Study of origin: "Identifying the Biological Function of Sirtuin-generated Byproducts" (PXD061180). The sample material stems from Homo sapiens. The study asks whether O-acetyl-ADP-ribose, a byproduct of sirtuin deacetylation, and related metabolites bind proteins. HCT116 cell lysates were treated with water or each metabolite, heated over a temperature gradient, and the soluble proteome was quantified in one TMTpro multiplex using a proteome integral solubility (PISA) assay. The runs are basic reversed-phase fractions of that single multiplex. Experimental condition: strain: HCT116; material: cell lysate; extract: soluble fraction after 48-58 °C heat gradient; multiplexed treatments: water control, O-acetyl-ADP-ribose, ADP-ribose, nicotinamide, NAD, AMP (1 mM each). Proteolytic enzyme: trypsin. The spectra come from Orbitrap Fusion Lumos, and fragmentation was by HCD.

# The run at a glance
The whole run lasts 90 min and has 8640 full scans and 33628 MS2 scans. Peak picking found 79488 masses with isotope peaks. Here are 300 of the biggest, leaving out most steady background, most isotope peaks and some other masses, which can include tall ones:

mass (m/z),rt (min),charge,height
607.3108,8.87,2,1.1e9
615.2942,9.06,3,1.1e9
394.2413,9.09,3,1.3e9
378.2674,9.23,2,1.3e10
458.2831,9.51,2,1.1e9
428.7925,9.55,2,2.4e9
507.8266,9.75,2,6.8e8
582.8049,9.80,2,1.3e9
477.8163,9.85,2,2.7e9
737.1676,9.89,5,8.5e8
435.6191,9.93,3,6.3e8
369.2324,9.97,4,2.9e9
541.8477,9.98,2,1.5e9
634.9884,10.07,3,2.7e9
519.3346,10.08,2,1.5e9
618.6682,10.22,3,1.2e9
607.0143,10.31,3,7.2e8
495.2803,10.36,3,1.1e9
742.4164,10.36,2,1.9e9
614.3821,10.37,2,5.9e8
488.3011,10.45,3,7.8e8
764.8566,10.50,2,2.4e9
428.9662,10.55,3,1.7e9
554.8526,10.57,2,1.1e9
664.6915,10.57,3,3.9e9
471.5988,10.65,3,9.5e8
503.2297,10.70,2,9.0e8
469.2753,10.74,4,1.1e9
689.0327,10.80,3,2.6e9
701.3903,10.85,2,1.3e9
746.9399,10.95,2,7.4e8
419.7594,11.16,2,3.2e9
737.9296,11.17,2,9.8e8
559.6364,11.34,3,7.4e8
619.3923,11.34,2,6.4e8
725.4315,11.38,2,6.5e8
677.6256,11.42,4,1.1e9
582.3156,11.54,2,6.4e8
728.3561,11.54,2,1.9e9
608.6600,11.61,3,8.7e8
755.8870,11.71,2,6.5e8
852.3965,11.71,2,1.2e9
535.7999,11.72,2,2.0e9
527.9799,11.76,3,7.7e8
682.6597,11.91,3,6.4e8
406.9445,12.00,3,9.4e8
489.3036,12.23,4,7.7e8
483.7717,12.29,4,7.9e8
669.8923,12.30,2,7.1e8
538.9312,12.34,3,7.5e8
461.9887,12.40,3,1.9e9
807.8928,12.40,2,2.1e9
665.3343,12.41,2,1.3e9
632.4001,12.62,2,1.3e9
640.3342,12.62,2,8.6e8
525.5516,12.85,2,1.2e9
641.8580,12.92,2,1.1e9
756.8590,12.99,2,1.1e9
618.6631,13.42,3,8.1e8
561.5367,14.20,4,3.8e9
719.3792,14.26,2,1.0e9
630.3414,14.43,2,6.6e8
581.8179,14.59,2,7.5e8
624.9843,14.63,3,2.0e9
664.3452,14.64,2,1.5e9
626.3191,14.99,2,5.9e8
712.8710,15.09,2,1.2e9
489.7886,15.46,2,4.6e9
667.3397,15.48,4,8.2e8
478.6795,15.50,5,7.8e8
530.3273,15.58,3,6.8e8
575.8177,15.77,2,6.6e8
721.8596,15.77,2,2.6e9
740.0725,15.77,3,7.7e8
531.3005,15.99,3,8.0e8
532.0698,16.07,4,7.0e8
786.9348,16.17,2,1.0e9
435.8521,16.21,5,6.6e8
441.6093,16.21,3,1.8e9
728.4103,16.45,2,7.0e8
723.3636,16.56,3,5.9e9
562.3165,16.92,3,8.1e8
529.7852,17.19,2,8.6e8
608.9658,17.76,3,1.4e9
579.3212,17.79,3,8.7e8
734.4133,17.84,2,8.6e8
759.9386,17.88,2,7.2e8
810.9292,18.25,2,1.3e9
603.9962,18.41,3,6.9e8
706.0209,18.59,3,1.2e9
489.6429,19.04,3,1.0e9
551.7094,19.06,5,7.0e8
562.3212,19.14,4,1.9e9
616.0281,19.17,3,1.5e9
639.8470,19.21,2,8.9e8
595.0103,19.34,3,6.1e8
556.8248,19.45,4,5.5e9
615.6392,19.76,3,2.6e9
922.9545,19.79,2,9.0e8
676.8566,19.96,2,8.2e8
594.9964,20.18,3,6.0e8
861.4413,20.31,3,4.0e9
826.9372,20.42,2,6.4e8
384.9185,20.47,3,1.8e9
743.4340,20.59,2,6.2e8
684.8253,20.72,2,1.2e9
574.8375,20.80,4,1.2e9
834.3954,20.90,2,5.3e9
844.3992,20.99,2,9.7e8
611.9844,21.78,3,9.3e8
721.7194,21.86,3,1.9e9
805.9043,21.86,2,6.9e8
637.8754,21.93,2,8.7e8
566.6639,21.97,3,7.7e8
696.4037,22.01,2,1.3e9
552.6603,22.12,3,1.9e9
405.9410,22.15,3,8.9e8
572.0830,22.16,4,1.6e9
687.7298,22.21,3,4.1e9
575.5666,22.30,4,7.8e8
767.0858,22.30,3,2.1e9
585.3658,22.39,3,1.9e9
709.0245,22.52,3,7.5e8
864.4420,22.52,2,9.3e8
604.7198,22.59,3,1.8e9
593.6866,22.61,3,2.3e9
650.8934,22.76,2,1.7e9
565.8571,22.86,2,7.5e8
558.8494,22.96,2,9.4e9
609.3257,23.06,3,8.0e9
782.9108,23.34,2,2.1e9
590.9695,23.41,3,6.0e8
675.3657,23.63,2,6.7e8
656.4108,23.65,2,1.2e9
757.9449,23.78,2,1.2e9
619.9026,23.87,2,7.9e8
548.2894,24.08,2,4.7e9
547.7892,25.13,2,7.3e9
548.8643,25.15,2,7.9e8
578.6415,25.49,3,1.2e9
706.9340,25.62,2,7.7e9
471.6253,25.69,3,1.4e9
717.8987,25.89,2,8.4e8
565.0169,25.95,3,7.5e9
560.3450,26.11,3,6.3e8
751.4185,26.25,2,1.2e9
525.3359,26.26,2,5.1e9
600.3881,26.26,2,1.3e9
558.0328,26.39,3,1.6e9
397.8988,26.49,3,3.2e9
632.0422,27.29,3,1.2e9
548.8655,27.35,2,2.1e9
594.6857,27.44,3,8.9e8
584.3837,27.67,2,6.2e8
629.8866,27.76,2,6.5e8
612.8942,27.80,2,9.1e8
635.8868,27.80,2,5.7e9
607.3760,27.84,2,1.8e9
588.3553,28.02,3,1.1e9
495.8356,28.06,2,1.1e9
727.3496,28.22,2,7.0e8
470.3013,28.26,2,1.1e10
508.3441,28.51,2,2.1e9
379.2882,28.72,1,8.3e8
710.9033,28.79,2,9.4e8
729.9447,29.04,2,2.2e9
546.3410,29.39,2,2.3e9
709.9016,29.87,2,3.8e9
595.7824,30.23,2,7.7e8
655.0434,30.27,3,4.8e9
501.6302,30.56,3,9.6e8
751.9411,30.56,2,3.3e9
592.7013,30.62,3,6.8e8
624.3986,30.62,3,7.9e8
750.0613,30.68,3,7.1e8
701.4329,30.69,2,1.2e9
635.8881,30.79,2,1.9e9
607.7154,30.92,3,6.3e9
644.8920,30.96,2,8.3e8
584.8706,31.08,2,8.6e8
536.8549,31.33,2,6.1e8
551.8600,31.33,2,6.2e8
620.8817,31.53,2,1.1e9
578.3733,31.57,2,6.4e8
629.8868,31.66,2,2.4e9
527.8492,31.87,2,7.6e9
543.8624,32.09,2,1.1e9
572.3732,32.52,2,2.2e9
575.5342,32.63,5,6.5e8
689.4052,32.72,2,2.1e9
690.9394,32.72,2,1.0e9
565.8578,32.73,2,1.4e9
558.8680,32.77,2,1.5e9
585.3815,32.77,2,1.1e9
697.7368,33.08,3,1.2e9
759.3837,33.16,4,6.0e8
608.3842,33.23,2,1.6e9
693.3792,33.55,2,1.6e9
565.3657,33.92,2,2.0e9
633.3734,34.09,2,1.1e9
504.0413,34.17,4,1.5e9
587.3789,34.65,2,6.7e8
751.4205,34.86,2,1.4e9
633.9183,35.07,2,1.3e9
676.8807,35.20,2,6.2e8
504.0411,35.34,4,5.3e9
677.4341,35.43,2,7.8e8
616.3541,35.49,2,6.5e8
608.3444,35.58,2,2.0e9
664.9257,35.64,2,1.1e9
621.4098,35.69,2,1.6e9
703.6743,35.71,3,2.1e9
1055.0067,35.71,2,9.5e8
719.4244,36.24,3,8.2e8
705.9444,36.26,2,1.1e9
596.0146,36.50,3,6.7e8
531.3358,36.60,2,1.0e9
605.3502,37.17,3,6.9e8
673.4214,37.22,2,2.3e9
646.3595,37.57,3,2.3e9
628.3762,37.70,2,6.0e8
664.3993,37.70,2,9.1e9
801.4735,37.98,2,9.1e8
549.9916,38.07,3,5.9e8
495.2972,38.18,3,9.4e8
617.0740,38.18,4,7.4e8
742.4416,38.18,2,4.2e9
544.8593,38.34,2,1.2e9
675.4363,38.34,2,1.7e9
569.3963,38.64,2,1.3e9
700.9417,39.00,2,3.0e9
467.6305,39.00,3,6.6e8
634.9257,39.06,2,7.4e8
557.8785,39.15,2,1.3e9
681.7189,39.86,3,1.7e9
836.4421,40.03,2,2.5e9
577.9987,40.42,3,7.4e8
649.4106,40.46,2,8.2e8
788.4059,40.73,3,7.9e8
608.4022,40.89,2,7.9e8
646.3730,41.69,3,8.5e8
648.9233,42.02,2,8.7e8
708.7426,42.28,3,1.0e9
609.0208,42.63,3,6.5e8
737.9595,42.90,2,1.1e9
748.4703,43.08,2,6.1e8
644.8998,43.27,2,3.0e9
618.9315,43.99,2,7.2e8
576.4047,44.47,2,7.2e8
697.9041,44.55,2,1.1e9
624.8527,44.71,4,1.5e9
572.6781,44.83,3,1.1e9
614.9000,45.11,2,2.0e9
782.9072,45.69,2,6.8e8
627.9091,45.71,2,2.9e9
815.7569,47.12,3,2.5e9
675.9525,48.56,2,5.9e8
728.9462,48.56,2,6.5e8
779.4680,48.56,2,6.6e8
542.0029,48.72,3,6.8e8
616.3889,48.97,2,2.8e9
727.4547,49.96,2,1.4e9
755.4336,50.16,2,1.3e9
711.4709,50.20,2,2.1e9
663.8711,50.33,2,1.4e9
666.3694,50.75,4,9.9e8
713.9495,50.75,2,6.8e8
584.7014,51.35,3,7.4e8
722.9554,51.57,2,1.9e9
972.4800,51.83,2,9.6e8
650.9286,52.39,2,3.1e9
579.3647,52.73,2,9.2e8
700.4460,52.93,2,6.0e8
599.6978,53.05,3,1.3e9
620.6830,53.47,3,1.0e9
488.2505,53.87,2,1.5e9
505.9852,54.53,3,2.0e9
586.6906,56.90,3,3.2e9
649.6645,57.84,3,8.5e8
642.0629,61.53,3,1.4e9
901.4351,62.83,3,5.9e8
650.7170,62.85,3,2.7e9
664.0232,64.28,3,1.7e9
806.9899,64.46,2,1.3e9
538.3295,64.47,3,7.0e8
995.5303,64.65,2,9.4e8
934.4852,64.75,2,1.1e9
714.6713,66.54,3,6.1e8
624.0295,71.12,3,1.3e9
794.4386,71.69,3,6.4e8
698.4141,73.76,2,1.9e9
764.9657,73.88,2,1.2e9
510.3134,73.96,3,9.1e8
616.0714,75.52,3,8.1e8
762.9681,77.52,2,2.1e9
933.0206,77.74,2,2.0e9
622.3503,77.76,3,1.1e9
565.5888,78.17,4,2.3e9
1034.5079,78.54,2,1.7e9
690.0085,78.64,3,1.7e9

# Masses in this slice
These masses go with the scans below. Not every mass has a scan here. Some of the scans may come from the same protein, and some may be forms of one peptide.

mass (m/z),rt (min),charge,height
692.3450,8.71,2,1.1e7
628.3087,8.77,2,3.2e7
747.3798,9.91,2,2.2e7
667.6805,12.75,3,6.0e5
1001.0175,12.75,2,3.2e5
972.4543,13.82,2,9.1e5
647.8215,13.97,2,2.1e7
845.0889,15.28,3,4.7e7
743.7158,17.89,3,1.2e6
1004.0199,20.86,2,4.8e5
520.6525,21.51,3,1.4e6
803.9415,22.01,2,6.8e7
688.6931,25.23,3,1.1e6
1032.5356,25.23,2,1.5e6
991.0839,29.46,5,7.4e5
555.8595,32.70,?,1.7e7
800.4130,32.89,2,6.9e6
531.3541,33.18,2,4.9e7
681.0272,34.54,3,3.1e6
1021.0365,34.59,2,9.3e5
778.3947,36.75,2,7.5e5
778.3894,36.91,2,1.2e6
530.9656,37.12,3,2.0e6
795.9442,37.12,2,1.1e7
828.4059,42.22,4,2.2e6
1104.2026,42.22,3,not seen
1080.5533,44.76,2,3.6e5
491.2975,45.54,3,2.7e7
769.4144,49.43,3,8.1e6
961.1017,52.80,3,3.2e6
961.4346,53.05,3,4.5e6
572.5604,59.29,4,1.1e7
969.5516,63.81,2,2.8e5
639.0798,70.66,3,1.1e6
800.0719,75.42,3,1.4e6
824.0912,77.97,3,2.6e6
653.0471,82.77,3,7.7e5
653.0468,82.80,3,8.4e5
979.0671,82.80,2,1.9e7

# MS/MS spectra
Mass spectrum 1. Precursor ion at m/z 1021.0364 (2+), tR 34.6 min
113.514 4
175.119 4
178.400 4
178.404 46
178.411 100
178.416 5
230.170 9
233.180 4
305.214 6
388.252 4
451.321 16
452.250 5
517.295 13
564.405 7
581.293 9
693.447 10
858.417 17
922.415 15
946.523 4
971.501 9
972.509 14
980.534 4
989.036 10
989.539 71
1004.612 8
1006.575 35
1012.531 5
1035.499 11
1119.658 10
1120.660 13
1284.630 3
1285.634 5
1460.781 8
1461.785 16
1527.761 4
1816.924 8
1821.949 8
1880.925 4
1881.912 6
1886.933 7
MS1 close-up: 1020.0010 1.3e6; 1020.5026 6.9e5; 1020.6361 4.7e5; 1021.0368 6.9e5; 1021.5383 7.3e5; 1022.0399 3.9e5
Assignments:
451.321: y1
564.405: y2
693.447: y3
1006.575: y6
1119.658: y7
1460.781: y10
452.250: b1
581.293: b2
922.415: b5
1035.499: b6
989.539: y6-NH3
517.295: b2-CH4SO
858.417: b5-CH4SO
971.501: b6-CH4SO
1284.630: b9-CH4SO
989.036: precursor-CH4SO 2+
1012.531: precursor-NH3 2+
305.214: intact tag
1120.660: y7 iso1
Plausible peptides:
1. [TMTpro]-M[Oxidation]EPEDIPTDELK[TMTpro], very strong

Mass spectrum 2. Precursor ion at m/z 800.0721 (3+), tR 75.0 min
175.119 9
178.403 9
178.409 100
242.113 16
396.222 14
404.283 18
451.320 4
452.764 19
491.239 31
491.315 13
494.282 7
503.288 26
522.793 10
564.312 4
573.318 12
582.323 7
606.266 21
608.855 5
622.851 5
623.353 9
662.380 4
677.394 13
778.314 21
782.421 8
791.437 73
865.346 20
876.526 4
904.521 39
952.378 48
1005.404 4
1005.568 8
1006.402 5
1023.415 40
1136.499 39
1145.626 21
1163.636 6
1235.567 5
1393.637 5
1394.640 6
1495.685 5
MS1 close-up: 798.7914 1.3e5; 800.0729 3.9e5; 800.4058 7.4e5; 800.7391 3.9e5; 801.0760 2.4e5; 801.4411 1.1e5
Assignments:
175.119: y1
491.239: y4
606.266: y5
778.314: y7
865.346: y8
952.378: y9
1023.415: y10
1136.499: y11
1235.567: y12
1393.637: y14
404.283: b1
491.315: b2
677.394: b3
791.437: b4
904.521: b5
1005.568: b6
1163.636: b8
1005.404: y10-H2O
1145.626: b8-H2O
876.526: a5
1006.402: y10-H2O iso1
1394.640: y14 iso1
Plausible peptides:
1. [TMTpro]-VSWNITGTVLASSGDDGC[Carbamidomethyl]VR, very strong

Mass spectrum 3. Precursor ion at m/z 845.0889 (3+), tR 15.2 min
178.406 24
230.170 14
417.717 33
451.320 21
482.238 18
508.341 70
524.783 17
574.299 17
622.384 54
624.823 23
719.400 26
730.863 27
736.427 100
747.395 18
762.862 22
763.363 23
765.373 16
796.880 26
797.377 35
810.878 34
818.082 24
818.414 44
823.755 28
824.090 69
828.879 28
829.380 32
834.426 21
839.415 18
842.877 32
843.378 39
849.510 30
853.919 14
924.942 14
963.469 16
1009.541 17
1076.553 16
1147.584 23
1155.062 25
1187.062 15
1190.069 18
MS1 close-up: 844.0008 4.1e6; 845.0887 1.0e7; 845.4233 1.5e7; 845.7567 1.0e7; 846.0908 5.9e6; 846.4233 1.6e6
Assignments:
451.320: y1
508.341: y2
622.384: y3
736.427: y4
849.510: y5
1009.541: y6
719.400: b3
834.426: b4
417.717: b4 2+
963.469: b5
482.238: b5 2+
1076.553: b6
1147.584: b7
574.299: b7 2+
624.823: b8 2+
762.862: b10 2+
842.877: b11 2+
823.755: precursor-CH4SO 3+
839.415: precursor-NH3 3+
763.363: b10 2+ iso1
824.090: precursor-CH4SO 3+ iso1
843.378: b11 2+ iso1
Plausible peptides:
1. [TMTpro]-EREDEIATM[Oxidation]EC[Carbamidomethyl]INNGK[TMTpro], very strong

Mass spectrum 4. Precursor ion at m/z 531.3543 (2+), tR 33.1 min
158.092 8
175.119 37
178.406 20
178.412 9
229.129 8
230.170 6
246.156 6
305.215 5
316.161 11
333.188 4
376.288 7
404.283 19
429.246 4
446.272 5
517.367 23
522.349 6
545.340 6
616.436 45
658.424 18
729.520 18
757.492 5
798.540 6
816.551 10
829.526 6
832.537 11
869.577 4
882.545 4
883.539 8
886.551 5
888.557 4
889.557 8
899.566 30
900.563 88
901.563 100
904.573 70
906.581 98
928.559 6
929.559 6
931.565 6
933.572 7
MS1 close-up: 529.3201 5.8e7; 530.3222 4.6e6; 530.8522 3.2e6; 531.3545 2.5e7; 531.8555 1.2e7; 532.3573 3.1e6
Assignments:
175.119: y1
246.156: y2
333.188: y3
446.272: y4
545.340: y5
658.424: y6
404.283: b1
517.367: b2
616.436: b3
729.520: b4
816.551: b5
158.092: y1-NH3
229.129: y2-NH3
316.161: y3-NH3
429.246: y4-NH3
798.540: b5-H2O
869.577: b6-H2O
376.288: a1
522.349: precursor-H2O 2+
305.215: intact tag
Plausible peptides:
1. [TMTpro]-VLVISAR, moderate
2. [TMTpro]-VLVLSAR, very weak
These differ only by I and L, which have the same mass.

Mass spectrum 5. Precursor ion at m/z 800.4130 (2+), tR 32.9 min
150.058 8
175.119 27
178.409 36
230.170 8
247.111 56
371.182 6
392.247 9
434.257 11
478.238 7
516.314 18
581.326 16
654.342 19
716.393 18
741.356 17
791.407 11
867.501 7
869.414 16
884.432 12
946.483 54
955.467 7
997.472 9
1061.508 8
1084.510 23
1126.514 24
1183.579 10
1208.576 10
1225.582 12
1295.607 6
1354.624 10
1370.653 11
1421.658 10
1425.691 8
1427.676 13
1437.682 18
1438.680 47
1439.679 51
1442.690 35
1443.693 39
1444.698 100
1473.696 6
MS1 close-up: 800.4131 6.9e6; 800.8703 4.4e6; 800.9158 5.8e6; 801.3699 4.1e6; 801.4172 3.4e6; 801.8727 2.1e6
Assignments:
175.119: y1
516.314: y4
716.393: y6
946.483: y8
1061.508: y9
1208.576: y10
392.247: b1
654.342: b3
884.432: b5
955.467: b6
1084.510: b7
1183.579: b8
791.407: precursor-H2O 2+
Plausible peptides:
1. [TMTpro]-SFDTEAEVLER, very strong

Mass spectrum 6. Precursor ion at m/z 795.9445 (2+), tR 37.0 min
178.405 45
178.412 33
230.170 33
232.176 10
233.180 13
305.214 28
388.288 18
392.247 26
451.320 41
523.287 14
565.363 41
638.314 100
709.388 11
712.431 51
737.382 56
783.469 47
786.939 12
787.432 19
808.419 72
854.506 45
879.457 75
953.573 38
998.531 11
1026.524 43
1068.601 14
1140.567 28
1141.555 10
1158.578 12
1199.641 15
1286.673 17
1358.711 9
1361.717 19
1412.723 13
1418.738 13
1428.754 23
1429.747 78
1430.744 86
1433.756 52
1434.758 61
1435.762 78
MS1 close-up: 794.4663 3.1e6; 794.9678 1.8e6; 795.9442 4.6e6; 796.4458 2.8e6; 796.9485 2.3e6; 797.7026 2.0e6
Assignments:
451.320: y1
565.363: y2
712.431: y3
783.469: y4
854.506: y5
953.573: y6
1068.601: y7
1199.641: y8
392.247: b1
523.287: b2
638.314: b3
737.382: b4
808.419: b5
879.457: b6
1026.524: b7
1140.567: b8
709.388: a4
998.531: a7
786.939: precursor-H2O 2+
787.432: precursor-NH3 2+
305.214: intact tag
Plausible peptides:
1. [TMTpro]-SMDVAAFNK[TMTpro], very strong

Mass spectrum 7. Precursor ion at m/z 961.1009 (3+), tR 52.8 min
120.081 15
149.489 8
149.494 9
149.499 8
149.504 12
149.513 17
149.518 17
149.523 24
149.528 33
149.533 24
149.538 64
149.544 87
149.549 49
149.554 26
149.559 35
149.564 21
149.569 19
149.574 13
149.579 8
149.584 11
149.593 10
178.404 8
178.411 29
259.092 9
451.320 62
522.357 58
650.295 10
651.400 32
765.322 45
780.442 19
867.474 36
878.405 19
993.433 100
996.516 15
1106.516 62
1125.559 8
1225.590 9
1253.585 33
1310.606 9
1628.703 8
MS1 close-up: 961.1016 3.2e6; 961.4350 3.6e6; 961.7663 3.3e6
Assignments:
451.320: y1
522.357: y2
651.400: y3
780.442: y4
867.474: y5
996.516: y6
1125.559: y7
1628.703: y12
650.295: b3
765.322: b4
878.405: b5
993.433: b6
1106.516: b7
1253.585: b8
1310.606: b9
1225.590: a8
259.092: internal EE
120.081: immonium F
Plausible peptides:
1. [TMTpro]-DDDDIDLFGSDDEEESEEAK[TMTpro], very strong

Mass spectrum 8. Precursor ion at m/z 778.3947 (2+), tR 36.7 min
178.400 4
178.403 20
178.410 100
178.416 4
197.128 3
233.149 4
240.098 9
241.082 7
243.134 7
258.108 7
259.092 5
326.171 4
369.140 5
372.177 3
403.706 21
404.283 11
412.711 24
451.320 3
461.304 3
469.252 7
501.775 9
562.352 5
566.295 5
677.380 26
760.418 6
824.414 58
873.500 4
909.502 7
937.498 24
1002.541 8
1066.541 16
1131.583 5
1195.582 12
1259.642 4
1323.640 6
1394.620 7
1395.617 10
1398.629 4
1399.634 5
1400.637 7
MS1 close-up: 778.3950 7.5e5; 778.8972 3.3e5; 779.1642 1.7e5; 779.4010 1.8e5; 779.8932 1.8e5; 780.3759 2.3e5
Assignments:
233.149: y2
404.283: b1
461.304: b2
562.352: b3
677.380: b4
824.414: b5
937.498: b6
1066.541: b7
1195.582: b8
1323.640: b9
760.418: b5-CH4SO
873.500: b6-CH4SO
1002.541: b7-CH4SO
1131.583: b8-CH4SO
1259.642: b9-CH4SO
909.502: a6
372.177: internal LEE
Plausible peptides:
1. [TMTpro]-VGTDM[Oxidation]LEEQIT, very strong

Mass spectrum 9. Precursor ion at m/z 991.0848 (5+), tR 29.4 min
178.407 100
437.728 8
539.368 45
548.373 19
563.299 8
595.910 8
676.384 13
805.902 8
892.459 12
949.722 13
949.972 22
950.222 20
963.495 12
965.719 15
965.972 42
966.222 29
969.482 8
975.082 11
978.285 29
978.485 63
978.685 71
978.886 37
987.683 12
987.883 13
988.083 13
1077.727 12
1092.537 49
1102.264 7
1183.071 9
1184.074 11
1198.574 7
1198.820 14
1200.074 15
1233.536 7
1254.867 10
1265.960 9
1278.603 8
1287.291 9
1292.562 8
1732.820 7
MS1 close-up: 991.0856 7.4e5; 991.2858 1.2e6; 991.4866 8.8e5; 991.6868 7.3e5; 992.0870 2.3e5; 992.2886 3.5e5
Assignments:
548.373: y2
1077.727: y4
539.368: y4 2+
595.910: y5 2+
1287.291: y30 3+
563.299: b2
676.384: b3
892.459: b5
963.495: b6
1092.537: b7
1732.820: b15
1278.603: b23 2+
978.285: precursor-CH4SO 5+
987.683: precursor-NH3 5+
978.485: precursor-CH4SO 5+ iso1
978.685: precursor-CH4SO 5+ iso2
978.886: precursor-CH4SO 5+ iso3
987.883: precursor-NH3 5+ iso1
988.083: precursor-NH3 5+ iso2
Plausible peptides:
1. [TMTpro]-EEISEAEPGGGSLGDGRPPEESAHEM[Oxidation]M[Oxidation]EEEEEIPK[TMTpro]PK[TMTpro], strong

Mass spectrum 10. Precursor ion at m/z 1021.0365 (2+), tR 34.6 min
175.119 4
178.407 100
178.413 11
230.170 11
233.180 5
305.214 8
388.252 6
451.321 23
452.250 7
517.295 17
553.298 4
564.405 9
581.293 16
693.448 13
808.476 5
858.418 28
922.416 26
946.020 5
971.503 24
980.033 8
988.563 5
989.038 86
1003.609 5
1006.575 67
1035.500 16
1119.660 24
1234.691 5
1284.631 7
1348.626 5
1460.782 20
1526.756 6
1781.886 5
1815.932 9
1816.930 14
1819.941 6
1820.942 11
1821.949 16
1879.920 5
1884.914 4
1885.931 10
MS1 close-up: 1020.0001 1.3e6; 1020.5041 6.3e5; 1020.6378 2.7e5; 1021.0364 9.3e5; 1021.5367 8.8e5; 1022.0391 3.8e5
The same precursor as scan 1 and at about the same time. Shared peaks include scan 1's b5, b6, y1, y2, y3, y6, y7 and y10.
Assignments:
451.321: y1
564.405: y2
693.448: y3
808.476: y4
1006.575: y6
1119.660: y7
1234.691: y8
1460.782: y10
452.250: b1
581.293: b2
922.416: b5
1035.500: b6
1348.626: b9
988.563: y6-H2O
517.295: b2-CH4SO
858.418: b5-CH4SO
971.503: b6-CH4SO
1284.631: b9-CH4SO
1526.756: b11-CH4SO
553.298: a2
989.038: precursor-CH4SO 2+
305.214: intact tag
Plausible peptides:
1. [TMTpro]-M[Oxidation]EPEDIPTDELK[TMTpro], very strong

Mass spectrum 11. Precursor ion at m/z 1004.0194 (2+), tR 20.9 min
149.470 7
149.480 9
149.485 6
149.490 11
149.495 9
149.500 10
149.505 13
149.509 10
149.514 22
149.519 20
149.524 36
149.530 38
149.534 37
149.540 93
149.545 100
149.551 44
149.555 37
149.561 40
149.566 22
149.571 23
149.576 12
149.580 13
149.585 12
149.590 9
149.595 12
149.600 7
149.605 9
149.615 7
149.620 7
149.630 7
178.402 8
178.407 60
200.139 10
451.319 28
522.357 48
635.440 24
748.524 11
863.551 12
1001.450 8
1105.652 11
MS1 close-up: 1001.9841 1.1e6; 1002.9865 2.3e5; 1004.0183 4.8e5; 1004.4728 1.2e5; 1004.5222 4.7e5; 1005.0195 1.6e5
Assignments:
451.319: y1
522.357: y2
635.440: y3
748.524: y4
863.551: y5
1105.652: y7
200.139: a2
Plausible peptides:
1. NLTEDNSQNQDLIAK[TMTpro], strong

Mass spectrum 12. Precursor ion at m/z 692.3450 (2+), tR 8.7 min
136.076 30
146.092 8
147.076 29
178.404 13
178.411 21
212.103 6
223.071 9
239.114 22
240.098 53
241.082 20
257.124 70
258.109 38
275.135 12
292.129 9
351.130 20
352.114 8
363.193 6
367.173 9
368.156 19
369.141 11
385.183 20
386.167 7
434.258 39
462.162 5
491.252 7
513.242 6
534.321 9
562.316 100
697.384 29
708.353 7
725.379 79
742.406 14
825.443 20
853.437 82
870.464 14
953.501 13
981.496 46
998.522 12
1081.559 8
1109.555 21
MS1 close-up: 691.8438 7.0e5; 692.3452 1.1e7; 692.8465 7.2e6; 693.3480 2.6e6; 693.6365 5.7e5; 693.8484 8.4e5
Assignments:
147.076: y1
275.135: y2
434.258: b1
562.316: b2
725.379: b3
853.437: b4
981.496: b5
1109.555: b6
257.124: y2-H2O
258.109: y2-NH3
385.183: y3-H2O
386.167: y3-NH3
513.242: y4-H2O
708.353: b3-NH3
534.321: a2
697.384: a3
825.443: a4
953.501: a5
1081.559: a6
292.129: internal QY
136.076: immonium Y
Plausible peptides:
1. [TMTpro]-EQYQQQQQ, very strong

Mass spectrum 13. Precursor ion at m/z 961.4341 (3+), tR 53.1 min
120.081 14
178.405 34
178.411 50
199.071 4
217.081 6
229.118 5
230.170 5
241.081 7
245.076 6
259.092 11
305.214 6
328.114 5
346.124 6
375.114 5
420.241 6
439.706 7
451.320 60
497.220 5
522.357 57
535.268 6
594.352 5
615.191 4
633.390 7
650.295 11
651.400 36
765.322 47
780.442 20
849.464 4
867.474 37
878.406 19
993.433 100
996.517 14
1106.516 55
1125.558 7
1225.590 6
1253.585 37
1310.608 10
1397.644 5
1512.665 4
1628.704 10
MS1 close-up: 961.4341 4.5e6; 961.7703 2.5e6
Assignments:
451.320: y1
522.357: y2
651.400: y3
780.442: y4
867.474: y5
996.517: y6
1125.558: y7
1628.704: y12
420.241: b1
535.268: b2
650.295: b3
765.322: b4
878.406: b5
993.433: b6
1106.516: b7
1253.585: b8
1310.608: b9
1397.644: b10
1512.665: b11
633.390: y3-H2O
849.464: y5-H2O
1225.590: a8
199.071: internal ES-H2O
217.081: internal ES
229.118: internal DI
241.081: internal EE-H2O
245.076: internal DE
259.092: internal EE
328.114: internal EES-H2O
346.124: internal EES
375.114: internal GSDD
120.081: immonium F
305.214: intact tag
Plausible peptides:
1. [TMTpro]-DDDDIDLFGSDDEEESEEAK[TMTpro] with an M+1 precursor, very strong

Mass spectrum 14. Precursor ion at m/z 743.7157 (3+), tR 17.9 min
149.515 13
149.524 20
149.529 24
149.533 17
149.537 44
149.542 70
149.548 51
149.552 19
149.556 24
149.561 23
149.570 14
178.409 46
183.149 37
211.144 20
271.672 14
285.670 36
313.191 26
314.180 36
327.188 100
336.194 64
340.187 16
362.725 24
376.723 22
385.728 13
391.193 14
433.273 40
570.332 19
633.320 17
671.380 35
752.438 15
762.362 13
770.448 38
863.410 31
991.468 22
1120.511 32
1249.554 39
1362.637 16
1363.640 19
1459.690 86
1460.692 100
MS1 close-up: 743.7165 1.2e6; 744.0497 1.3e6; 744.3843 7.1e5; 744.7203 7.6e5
Assignments:
391.193: y3
633.320: y5
762.362: y6
863.410: y7
991.468: y8
1120.511: y9
1249.554: y10
1362.637: y11
1459.690: y12
433.273: b1
570.332: b2
285.670: b2 2+
671.380: b3
336.194: b3 2+
770.448: b4
385.728: b4 2+
327.188: b3-H2O 2+
752.438: b4-H2O
376.723: b4-H2O 2+
183.149: internal PL-CO
211.144: internal PL
340.187: internal PLE
1363.640: y11 iso1
1460.692: y12 iso1
Plausible peptides:
1. [TMTpro]-QHTVPLEEQTELESER, very strong

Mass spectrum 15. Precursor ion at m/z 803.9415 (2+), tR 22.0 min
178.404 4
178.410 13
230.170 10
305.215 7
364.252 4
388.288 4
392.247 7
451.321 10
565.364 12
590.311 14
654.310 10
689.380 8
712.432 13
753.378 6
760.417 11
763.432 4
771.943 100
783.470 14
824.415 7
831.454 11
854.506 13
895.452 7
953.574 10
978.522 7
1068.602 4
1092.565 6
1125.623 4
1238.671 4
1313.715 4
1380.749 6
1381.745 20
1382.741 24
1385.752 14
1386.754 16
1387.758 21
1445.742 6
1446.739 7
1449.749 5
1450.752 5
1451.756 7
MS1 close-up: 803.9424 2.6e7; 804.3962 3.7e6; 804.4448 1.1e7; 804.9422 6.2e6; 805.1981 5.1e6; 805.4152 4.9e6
Relative to scan 6, this peptide measures about 15.99 Da heavier. Recurring here: that scan's b1, y1, y2, y3, y4, y5, y6 and y7. Moved by the same mass: scan 6's b3 to 654.310, b4 to 753.378, b5 to 824.415, b6 to 895.452.
Assignments:
451.321: y1
565.364: y2
712.432: y3
783.470: y4
854.506: y5
953.574: y6
1068.602: y7
392.247: b1
654.310: b3
753.378: b4
824.415: b5
895.452: b6
590.311: b3-CH4SO
689.380: b4-CH4SO
760.417: b5-CH4SO
831.454: b6-CH4SO
978.522: b7-CH4SO
1092.565: b8-CH4SO
364.252: a1
771.943: precursor-CH4SO 2+
305.215: intact tag
Plausible peptides:
1. [TMTpro]-SM[Oxidation]DVAAFNK[TMTpro], very strong

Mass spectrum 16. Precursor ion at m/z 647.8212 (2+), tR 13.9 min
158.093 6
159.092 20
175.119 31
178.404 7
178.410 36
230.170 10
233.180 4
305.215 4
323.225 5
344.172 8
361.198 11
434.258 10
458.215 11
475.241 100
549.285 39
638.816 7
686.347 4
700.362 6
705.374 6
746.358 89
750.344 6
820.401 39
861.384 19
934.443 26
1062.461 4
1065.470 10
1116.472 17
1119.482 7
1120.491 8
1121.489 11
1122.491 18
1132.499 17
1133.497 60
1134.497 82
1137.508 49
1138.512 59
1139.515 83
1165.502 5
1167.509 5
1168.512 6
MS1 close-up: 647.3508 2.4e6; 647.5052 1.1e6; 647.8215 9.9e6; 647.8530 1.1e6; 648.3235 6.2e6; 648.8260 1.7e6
Assignments:
175.119: y1
361.198: y2
475.241: y3
746.358: y6
861.384: y7
434.258: b1
549.285: b2
705.374: b4
820.401: b5
934.443: b6
158.093: y1-NH3
344.172: y2-NH3
458.215: y3-NH3
638.816: precursor-H2O 2+
159.092: immonium W
305.215: intact tag
Plausible peptides:
1. [TMTpro]-EDVGDNWR, very strong

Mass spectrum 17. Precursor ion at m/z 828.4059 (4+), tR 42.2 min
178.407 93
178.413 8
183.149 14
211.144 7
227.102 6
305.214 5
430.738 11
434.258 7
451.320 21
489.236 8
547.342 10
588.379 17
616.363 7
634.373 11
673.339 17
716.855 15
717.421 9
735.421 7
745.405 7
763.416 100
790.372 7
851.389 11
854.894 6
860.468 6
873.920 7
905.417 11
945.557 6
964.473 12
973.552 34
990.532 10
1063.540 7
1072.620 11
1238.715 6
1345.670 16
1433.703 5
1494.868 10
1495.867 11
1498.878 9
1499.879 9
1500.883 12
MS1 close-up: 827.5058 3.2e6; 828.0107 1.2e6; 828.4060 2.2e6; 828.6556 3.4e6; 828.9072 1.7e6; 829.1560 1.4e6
Assignments:
451.320: y1
588.379: y2
717.421: y3
990.532: y5
1345.670: y8
673.339: y8 2+
716.855: y9 2+
790.372: y10 2+
854.894: y11 2+
905.417: y12 2+
434.258: b1
547.342: b2
634.373: b3
763.416: b4
860.468: b5
973.552: b6
1072.620: b7
616.363: b3-H2O
745.405: b4-H2O
735.421: a4
945.557: a6
183.149: internal PI-CO
211.144: internal PI
227.102: internal EP
305.214: intact tag
Plausible peptides:
1. [TMTpro]-ELSEPIVENGETEM[Oxidation]SPEESWEHK[TMTpro], very strong

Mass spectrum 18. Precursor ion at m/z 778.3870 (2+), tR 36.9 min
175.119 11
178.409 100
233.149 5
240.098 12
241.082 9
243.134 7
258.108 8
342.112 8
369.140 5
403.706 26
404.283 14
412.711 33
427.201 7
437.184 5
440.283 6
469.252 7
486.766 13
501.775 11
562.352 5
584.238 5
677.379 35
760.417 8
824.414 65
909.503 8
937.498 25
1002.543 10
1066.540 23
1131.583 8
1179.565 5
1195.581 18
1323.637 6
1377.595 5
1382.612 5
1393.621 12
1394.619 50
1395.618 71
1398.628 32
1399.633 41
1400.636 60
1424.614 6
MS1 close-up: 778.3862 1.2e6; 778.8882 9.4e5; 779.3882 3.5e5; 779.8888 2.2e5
Same precursor as scan 8 and at about the same time. Recurring here: scan 8's b3, b4, b5, b6, b7, b8, b9 and y2.
Assignments:
233.149: y2
404.283: b1
562.352: b3
677.379: b4
824.414: b5
937.498: b6
1066.540: b7
1195.581: b8
1323.637: b9
760.417: b5-CH4SO
1002.543: b7-CH4SO
1131.583: b8-CH4SO
909.503: a6
Plausible peptides:
1. [TMTpro]-VGTDM[Oxidation]LEEQIT, strong

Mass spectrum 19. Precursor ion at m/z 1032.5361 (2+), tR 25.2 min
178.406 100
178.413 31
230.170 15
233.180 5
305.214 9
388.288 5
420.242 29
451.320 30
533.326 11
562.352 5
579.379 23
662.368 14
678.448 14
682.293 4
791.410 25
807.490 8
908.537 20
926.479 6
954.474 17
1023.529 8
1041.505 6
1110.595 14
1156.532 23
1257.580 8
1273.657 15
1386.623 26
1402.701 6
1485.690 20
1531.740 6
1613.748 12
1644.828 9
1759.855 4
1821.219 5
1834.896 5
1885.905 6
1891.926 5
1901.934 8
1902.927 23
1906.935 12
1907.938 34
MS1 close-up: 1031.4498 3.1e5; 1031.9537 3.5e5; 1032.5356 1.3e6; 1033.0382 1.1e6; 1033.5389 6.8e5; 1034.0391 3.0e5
Assignments:
451.320: y1
579.379: y2
678.448: y3
807.490: y4
908.537: y5
1110.595: y7
1273.657: y8
1402.701: y9
1531.740: y10
1644.828: y11
420.242: b1
533.326: b2
662.368: b3
791.410: b4
954.474: b5
1041.505: b6
1156.532: b7
1257.580: b8
1386.623: b9
1485.690: b10
1613.748: b11
562.352: y2-NH3
926.479: a5
1023.529: precursor-H2O 2+
305.214: intact tag
Plausible peptides:
1. [TMTpro]-DIEEYSDTEVQK[TMTpro], very strong

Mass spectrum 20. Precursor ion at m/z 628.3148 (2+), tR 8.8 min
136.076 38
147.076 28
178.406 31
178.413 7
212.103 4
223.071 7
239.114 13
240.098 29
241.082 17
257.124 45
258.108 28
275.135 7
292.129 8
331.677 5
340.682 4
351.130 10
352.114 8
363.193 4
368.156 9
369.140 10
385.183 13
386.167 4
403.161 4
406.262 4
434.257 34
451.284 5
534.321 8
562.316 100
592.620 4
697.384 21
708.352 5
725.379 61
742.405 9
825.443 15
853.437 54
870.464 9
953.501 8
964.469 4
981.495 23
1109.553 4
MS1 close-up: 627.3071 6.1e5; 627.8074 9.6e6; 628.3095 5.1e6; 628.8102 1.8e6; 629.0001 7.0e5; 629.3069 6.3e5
Compared with scan 12, the neutral mass is about 128.06 Da lighter. The peaks in common include that scan's b1, b2, b3, b4, b5, b6, y1 and y2.
Assignments:
147.076: y1
275.135: y2
434.257: b1
562.316: b2
725.379: b3
853.437: b4
981.495: b5
1109.553: b6
257.124: y2-H2O
258.108: y2-NH3
385.183: y3-H2O
386.167: y3-NH3
708.352: b3-NH3
964.469: b5-NH3
406.262: a1
534.321: a2
697.384: a3
825.443: a4
953.501: a5
292.129: internal QY
136.076: immonium Y
Plausible peptides:
1. [TMTpro]-EQYQQQQ, very strong

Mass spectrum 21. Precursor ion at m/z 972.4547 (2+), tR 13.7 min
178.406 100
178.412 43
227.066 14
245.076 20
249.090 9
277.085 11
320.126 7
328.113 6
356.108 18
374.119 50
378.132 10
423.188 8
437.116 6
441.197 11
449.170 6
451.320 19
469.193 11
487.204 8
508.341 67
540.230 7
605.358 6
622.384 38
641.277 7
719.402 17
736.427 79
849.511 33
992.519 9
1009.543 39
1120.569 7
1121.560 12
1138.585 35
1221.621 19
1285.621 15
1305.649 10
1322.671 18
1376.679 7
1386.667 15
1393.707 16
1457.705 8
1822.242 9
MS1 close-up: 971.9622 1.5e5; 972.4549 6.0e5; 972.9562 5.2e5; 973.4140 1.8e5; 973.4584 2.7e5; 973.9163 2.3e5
Compared with scan 3, this peptide measures about 589.35 Da lighter. Shared peaks include that scan's y1, y2, y3, y4, y5 and y6. Moved by the same mass: that scan's b4 to 245.076 (b2 here), b5 to 374.119 (b3 here), b6 to 487.204 (b4 here).
Assignments:
451.320: y1
508.341: y2
622.384: y3
736.427: y4
849.511: y5
1009.543: y6
1138.585: y7
1285.621: y8
1386.667: y9
1457.705: y10
245.076: b2
374.119: b3
487.204: b4
605.358: y3-NH3
719.402: y4-NH3
992.519: y6-NH3
1120.569: y7-H2O
1121.560: y7-NH3
1221.621: y8-CH4SO
1322.671: y9-CH4SO
1393.707: y10-CH4SO
227.066: b2-H2O
356.108: b3-H2O
469.193: b4-H2O
540.230: b5-H2O
641.277: b6-H2O
249.090: internal TM[Oxidation]
277.085: internal M[Oxidation]E
320.126: internal ATM[Oxidation]
378.132: internal TM[Oxidation]E
437.116: internal M[Oxidation]EC[Carbamidomethyl]
449.170: internal ATM[Oxidation]E
Plausible peptides:
1. EDEIATM[Oxidation]EC[Carbamidomethyl]INNGK[TMTpro], very strong

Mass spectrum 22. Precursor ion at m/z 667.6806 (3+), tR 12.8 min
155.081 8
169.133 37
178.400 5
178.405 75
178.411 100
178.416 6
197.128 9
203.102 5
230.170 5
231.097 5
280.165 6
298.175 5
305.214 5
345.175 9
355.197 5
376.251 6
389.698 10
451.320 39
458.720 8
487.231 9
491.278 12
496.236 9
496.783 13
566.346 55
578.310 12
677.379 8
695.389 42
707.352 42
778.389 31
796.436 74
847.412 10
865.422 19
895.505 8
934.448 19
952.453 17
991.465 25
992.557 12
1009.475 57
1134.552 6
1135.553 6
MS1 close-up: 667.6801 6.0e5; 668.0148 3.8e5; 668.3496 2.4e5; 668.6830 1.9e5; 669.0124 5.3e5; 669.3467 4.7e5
Assignments:
451.320: y1
566.346: y2
695.389: y3
796.436: y4
895.505: y5
992.557: y6
496.783: y6 2+
376.251: b1
491.278: b2
578.310: b3
707.352: b4
778.389: b5
865.422: b6
952.453: b7
1009.475: b8
677.379: y3-H2O
847.412: b6-H2O
934.448: b7-H2O
991.465: b8-H2O
155.081: internal GP
169.133: internal PV-CO
197.128: internal PV
203.102: internal TE-CO
231.097: internal TE
280.165: internal PVT-H2O
298.175: internal PVT
355.197: internal GPVT
305.214: intact tag
Plausible peptides:
1. [TMTpro]-ADSEASSGPVTEDK[TMTpro], very strong

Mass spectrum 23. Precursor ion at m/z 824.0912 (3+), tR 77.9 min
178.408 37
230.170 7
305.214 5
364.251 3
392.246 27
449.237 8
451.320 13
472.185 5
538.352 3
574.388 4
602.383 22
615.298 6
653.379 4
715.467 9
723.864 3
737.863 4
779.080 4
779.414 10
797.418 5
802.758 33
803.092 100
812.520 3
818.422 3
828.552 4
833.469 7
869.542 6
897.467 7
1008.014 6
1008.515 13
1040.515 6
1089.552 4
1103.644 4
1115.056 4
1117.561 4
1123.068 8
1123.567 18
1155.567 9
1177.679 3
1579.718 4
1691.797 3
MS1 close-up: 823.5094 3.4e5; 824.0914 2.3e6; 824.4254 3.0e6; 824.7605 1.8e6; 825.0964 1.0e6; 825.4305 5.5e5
Assignments:
451.320: y1
392.246: b1
602.383: b3
715.467: b4
828.552: b5
1177.679: b8
1691.797: y12-CH4SO
364.251: a1
574.388: a3
802.758: precursor-CH4SO 3+
818.422: precursor-NH3 3+
305.214: intact tag
Plausible peptides:
1. [TMTpro]-SPLIIFSDC[Carbamidomethyl]DM[Oxidation]NNAVK[TMTpro], carrying a sodium ion in place of a proton (+21.982 Da) at an undetermined site, weak

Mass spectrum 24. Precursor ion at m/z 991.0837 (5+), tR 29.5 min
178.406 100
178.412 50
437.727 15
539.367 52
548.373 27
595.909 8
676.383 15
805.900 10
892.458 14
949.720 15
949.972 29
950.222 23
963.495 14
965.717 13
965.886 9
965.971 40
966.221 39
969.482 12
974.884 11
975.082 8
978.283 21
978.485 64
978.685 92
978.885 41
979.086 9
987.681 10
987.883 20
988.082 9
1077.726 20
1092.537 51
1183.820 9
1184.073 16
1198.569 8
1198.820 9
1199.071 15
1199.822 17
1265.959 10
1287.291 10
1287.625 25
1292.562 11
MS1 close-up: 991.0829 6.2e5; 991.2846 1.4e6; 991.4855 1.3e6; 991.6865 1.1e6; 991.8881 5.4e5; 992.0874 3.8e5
The same precursor as scan 9 and at about the same time. Recurring here: scan 9's b5, b6, b7, y2, y4, y4 2+, y5 2+ and y30 3+.
Assignments:
548.373: y2
1077.726: y4
539.367: y4 2+
595.909: y5 2+
1287.291: y30 3+
676.383: b3
892.458: b5
963.495: b6
1092.537: b7
978.283: precursor-CH4SO 5+
987.681: precursor-NH3 5+
978.485: precursor-CH4SO 5+ iso1
978.685: precursor-CH4SO 5+ iso2
978.885: precursor-CH4SO 5+ iso3
987.883: precursor-NH3 5+ iso1
988.082: precursor-NH3 5+ iso2
1287.625: y30 3+ iso1
Plausible peptides:
1. [TMTpro]-EEISEAEPGGGSLGDGRPPEESAHEM[Oxidation]M[Oxidation]EEEEEIPK[TMTpro]PK[TMTpro], weak

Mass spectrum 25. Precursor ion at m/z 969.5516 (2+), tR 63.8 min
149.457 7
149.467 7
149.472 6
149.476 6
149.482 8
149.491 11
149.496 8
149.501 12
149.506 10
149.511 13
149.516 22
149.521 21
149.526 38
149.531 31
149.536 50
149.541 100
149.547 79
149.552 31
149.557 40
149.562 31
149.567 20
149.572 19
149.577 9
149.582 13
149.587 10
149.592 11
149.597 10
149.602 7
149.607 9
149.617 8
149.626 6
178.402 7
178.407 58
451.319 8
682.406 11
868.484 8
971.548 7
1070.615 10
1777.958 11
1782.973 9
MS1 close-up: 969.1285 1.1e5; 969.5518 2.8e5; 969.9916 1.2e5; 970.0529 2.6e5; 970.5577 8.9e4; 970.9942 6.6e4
Assignments:
451.319: y1
682.406: y4
868.484: y5
971.548: b7
1070.615: b8
Plausible peptides:
1. [TMTpro]-SIQAD[Dehydrated]GLVWGSSK[TMTpro], very weak
2. [TMTpro]-S[Dehydrated]IQADGLVWGSSK[TMTpro], very weak
Positional isomers that this scan does not fully resolve.

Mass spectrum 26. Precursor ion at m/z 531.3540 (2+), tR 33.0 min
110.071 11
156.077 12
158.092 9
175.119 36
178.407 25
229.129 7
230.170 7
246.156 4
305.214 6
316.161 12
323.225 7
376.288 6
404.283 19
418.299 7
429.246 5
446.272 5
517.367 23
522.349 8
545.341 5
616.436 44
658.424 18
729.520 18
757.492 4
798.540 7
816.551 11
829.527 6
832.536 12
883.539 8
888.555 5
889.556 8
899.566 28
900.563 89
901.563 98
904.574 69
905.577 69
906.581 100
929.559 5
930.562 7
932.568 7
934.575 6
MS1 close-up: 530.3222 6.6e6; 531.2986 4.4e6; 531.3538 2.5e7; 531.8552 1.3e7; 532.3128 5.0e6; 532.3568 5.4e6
Assignments:
175.119: y1
246.156: y2
446.272: y4
545.341: y5
658.424: y6
404.283: b1
517.367: b2
616.436: b3
729.520: b4
816.551: b5
158.092: y1-NH3
229.129: y2-NH3
316.161: y3-NH3
429.246: y4-NH3
798.540: b5-H2O
376.288: a1
522.349: precursor-H2O 2+
305.214: intact tag
Plausible peptides:
1. [TMTpro]-VLVISAR, moderate
2. [TMTpro]-VLVLSAR, very weak
These differ only by I and L, which have the same mass.

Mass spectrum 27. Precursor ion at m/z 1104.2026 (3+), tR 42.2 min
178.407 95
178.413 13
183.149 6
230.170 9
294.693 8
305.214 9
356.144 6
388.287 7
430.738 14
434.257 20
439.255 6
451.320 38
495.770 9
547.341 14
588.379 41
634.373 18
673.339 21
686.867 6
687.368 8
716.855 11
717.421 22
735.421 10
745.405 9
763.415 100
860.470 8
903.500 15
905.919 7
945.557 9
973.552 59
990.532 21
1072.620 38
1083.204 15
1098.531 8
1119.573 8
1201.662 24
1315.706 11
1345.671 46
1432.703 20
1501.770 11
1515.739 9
The same neutral mass as scan 17, at another charge and at about the same time. Recurring here: scan 17's b7, y1, y2, y3, y5, y8, y8 2+ and y9 2+.
Assignments:
451.320: y1
588.379: y2
294.693: y2 2+
717.421: y3
903.500: y4
990.532: y5
495.770: y5 2+
1119.573: y6
1345.671: y8
673.339: y8 2+
1432.703: y9
716.855: y9 2+
434.257: b1
547.341: b2
634.373: b3
763.415: b4
860.470: b5
973.552: b6
1072.620: b7
1201.662: b8
1315.706: b9
1501.770: b11
1515.739: y10-CH4SO
745.405: b4-H2O
735.421: a4
945.557: a6
1098.531: precursor-NH3 3+
356.144: internal PEE
439.255: internal EPIV
305.214: intact tag
Plausible peptides:
1. [TMTpro]-ELSEPIVENGETEM[Oxidation]SPEESWEHK[TMTpro], very strong

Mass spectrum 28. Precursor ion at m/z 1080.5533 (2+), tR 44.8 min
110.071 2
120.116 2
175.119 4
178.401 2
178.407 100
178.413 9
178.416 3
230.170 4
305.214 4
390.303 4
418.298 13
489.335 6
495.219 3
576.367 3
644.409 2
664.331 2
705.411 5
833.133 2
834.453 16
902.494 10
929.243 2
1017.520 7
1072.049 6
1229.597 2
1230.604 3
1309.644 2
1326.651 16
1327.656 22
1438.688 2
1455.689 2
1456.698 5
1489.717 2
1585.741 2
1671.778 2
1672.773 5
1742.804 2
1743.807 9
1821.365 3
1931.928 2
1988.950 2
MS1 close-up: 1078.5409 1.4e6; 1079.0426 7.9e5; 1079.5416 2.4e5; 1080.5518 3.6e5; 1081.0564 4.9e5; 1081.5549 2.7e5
Assignments:
175.119: y1
644.409: y6
902.494: y8
1017.520: y9
1229.597: y11
1326.651: y12
1455.689: y13
1671.778: y15
1742.804: y16
418.298: b1
489.335: b2
576.367: b3
705.411: b4
834.453: b5
390.303: a1
1072.049: precursor-NH3 2+
305.214: intact tag
1327.656: y12 iso1
Plausible peptides:
1. [TMTpro]-LASEEPPDDEEALATIR, very strong

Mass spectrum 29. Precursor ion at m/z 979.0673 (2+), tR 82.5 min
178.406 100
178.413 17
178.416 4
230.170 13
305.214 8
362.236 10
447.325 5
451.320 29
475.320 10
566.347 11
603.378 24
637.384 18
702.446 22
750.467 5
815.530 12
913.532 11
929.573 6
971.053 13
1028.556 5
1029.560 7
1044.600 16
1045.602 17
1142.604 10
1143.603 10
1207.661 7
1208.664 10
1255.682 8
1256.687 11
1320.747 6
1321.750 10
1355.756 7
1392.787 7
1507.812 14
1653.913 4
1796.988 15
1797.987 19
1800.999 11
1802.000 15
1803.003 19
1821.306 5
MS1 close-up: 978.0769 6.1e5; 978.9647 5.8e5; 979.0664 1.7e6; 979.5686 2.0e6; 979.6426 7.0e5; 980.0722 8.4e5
Assignments:
451.320: y1
566.347: y2
637.384: y3
750.467: y4
913.532: y5
1028.556: y6
1142.604: y7
1255.682: y8
362.236: b1
475.320: b2
603.378: b3
702.446: b4
815.530: b5
929.573: b6
1044.600: b7
1207.661: b8
1320.747: b9
447.325: a2
305.214: intact tag
1029.560: y6 iso1
1045.602: b7 iso1
1143.603: y7 iso1
1256.687: y8 iso1
Plausible peptides:
1. [TMTpro]-GLQVLNDYLADK[TMTpro], very strong

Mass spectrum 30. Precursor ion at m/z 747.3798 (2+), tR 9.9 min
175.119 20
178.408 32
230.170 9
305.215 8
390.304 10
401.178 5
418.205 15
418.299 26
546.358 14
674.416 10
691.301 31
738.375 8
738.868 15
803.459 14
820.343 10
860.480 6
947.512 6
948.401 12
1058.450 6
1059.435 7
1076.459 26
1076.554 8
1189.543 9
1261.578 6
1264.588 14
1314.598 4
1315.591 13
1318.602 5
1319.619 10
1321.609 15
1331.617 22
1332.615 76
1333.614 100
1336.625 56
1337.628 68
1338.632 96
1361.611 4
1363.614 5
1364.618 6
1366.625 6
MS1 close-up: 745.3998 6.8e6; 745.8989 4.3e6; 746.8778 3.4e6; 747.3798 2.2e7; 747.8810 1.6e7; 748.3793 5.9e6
Assignments:
175.119: y1
418.205: y3
691.301: y6
820.343: y7
948.401: y8
1076.459: y9
418.299: b1
546.358: b2
674.416: b3
803.459: b4
860.480: b5
947.512: b6
1076.554: b7
401.178: y3-NH3
1058.450: y9-H2O
1059.435: y9-NH3
390.304: a1
738.375: precursor-H2O 2+
738.868: precursor-NH3 2+
305.215: intact tag
Plausible peptides:
1. [TMTpro]-LQQEGSENER, very strong

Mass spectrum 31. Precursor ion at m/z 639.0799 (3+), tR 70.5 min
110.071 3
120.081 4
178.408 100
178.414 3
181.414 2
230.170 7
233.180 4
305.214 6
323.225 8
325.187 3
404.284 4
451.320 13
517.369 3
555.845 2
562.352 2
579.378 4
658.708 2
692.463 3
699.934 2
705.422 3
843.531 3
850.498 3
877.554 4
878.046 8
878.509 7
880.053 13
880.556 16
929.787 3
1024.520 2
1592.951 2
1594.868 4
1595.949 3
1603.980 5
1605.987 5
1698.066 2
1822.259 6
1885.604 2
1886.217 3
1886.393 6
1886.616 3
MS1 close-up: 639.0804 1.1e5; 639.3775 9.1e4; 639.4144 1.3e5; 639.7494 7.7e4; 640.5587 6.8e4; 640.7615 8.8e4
Assignments: no ion series assigned
Plausible peptides: unassigned

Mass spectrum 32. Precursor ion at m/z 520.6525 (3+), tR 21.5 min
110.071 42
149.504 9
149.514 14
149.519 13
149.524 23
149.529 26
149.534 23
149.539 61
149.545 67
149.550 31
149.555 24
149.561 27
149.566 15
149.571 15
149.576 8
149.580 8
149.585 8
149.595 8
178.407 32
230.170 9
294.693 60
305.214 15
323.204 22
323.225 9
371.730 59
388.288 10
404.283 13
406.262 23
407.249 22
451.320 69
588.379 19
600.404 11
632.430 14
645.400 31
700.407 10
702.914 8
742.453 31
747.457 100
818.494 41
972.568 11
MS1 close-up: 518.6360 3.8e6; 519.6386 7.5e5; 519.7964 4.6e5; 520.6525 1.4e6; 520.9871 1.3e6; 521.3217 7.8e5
Assignments:
451.320: y1
588.379: y2
294.693: y2 2+
645.400: y3
323.204: y3 2+
742.453: y4
371.730: y4 2+
407.249: y5 2+
406.262: b1
632.430: b3
747.457: b4
818.494: b5
972.568: b7
110.071: immonium H
305.214: intact tag
Plausible peptides:
1. [TMTpro]-TILDAPGHK[TMTpro], very strong

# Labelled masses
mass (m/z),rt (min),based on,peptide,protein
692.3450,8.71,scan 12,[TMTpro]-EQYQQQQQ,HNRNPD
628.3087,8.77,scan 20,[TMTpro]-EQYQQQQ,HNRNPD
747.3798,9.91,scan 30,[TMTpro]-LQQEGSENER,HOOK1
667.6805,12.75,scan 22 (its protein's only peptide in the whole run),[TMTpro]-ADSEASSGPVTEDK[TMTpro],SRGAP1 (rests on one peptide)
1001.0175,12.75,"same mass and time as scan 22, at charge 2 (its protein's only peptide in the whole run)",[TMTpro]-ADSEASSGPVTEDK[TMTpro],SRGAP1 (rests on one peptide)
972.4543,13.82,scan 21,EDEIATM[Oxidation]EC[Carbamidomethyl]INNGK[TMTpro],ALDH9A1
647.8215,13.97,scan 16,[TMTpro]-EDVGDNWR,HOOK1
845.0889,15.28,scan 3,[TMTpro]-EREDEIATM[Oxidation]EC[Carbamidomethyl]INNGK[TMTpro],ALDH9A1
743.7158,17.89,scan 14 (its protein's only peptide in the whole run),[TMTpro]-QHTVPLEEQTELESER,OSBPL5 (rests on one peptide)
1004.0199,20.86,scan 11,NLTEDNSQNQDLIAK[TMTpro],ATXN10
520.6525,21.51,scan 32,[TMTpro]-TILDAPGHK[TMTpro],GSPT1 (or a close relative)
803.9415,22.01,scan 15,[TMTpro]-SM[Oxidation]DVAAFNK[TMTpro],EEF1B2
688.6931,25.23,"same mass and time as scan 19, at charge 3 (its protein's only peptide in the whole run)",[TMTpro]-DIEEYSDTEVQK[TMTpro],TPMT (rests on one peptide)
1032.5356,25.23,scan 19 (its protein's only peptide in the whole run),[TMTpro]-DIEEYSDTEVQK[TMTpro],TPMT (rests on one peptide)
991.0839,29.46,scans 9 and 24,[TMTpro]-EEISEAEPGGGSLGDGRPPEESAHEM[Oxidation]M[Oxidation]EEEEEIPK[TMTpro]PK[TMTpro],GSPT1
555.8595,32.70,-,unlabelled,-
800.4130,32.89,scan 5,[TMTpro]-SFDTEAEVLER,ALDH9A1
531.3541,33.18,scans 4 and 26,[TMTpro]-VLVISAR (I or L uncertain),GSPT1 (or a close relative)
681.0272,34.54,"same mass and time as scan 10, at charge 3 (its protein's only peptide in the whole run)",[TMTpro]-M[Oxidation]EPEDIPTDELK[TMTpro],ZBTB1 (rests on one peptide)
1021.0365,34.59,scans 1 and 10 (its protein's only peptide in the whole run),[TMTpro]-M[Oxidation]EPEDIPTDELK[TMTpro],ZBTB1 (rests on one peptide)
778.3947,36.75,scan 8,[TMTpro]-VGTDM[Oxidation]LEEQIT,EEF1B2
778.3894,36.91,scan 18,[TMTpro]-VGTDM[Oxidation]LEEQIT,EEF1B2
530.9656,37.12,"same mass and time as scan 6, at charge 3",[TMTpro]-SMDVAAFNK[TMTpro],EEF1B2
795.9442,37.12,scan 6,[TMTpro]-SMDVAAFNK[TMTpro],EEF1B2
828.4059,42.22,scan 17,[TMTpro]-ELSEPIVENGETEM[Oxidation]SPEESWEHK[TMTpro],GSPT1
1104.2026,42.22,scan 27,[TMTpro]-ELSEPIVENGETEM[Oxidation]SPEESWEHK[TMTpro],GSPT1
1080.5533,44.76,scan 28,[TMTpro]-LASEEPPDDEEALATIR,ATXN10
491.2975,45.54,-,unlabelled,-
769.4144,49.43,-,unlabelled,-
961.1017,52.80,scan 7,[TMTpro]-DDDDIDLFGSDDEEESEEAK[TMTpro],EEF1B2
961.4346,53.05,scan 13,[TMTpro]-DDDDIDLFGSDDEEESEEAK[TMTpro] with an M+1 precursor,EEF1B2
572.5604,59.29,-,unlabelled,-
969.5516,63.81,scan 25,[TMTpro]-SIQAD[Dehydrated]GLVWGSSK[TMTpro] (only a guess),"EEF1B2, if the peptide is right"
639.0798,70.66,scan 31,unlabelled,-
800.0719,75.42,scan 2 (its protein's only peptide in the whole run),[TMTpro]-VSWNITGTVLASSGDDGC[Carbamidomethyl]VR,SEH1L (rests on one peptide)
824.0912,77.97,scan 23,[TMTpro]-SPLIIFSDC[Carbamidomethyl]DM[Oxidation]NNAVK[TMTpro] with a sodium ion in place of a proton (+21.982 Da) (unlocalised) (only a guess),"ALDH9A1, if the peptide is right"
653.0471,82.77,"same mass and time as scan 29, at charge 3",[TMTpro]-GLQVLNDYLADK[TMTpro],EEF1B2
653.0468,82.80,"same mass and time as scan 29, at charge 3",[TMTpro]-GLQVLNDYLADK[TMTpro],EEF1B2
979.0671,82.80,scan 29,[TMTpro]-GLQVLNDYLADK[TMTpro],EEF1B2

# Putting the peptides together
- Scans 3, 5 and 21: 3 peptides of 4-trimethylaminobutyraldehyde dehydrogenase (ALDH9A1, P49189). These scans cover residues 86-101 and 401-411 of its 494 residues. Scan 23 may belong here too.
- Scans 4, 9, 17, 26, 27 and 32: 4 peptides of Eukaryotic peptide chain release factor GTP-binding subunit ERF3A (GSPT1, P15170). These scans cover residues 2-61, 155-163 and 180-186 of its 499 residues. 2 of the peptides could also come from a close relative. Scan 24 may belong here too.
- Scans 6, 7, 8, 13, 15, 18 and 29: 4 peptides of Elongation factor 1-beta (EEF1B2, P24534). These scans cover residues 11-22, 97-116, 198-208 and 216-224 of its 225 residues. Scan 25 may belong here too.
- Scans 11 and 28: 2 peptides of Ataxin-10 (ATXN10, Q9UBB4). These scans cover residues 289-305 and 424-438 of its 475 residues.
- Scans 12 and 20: 2 peptides of Heterogeneous nuclear ribonucleoprotein D0 (HNRNPD, Q14103). These scans cover residues 261-268 of its 355 residues.
- Scans 16 and 30: 2 peptides of Protein Hook homolog 1 (HOOK1, Q9UJC3). These scans cover residues 65-72 and 479-488 of its 728 residues.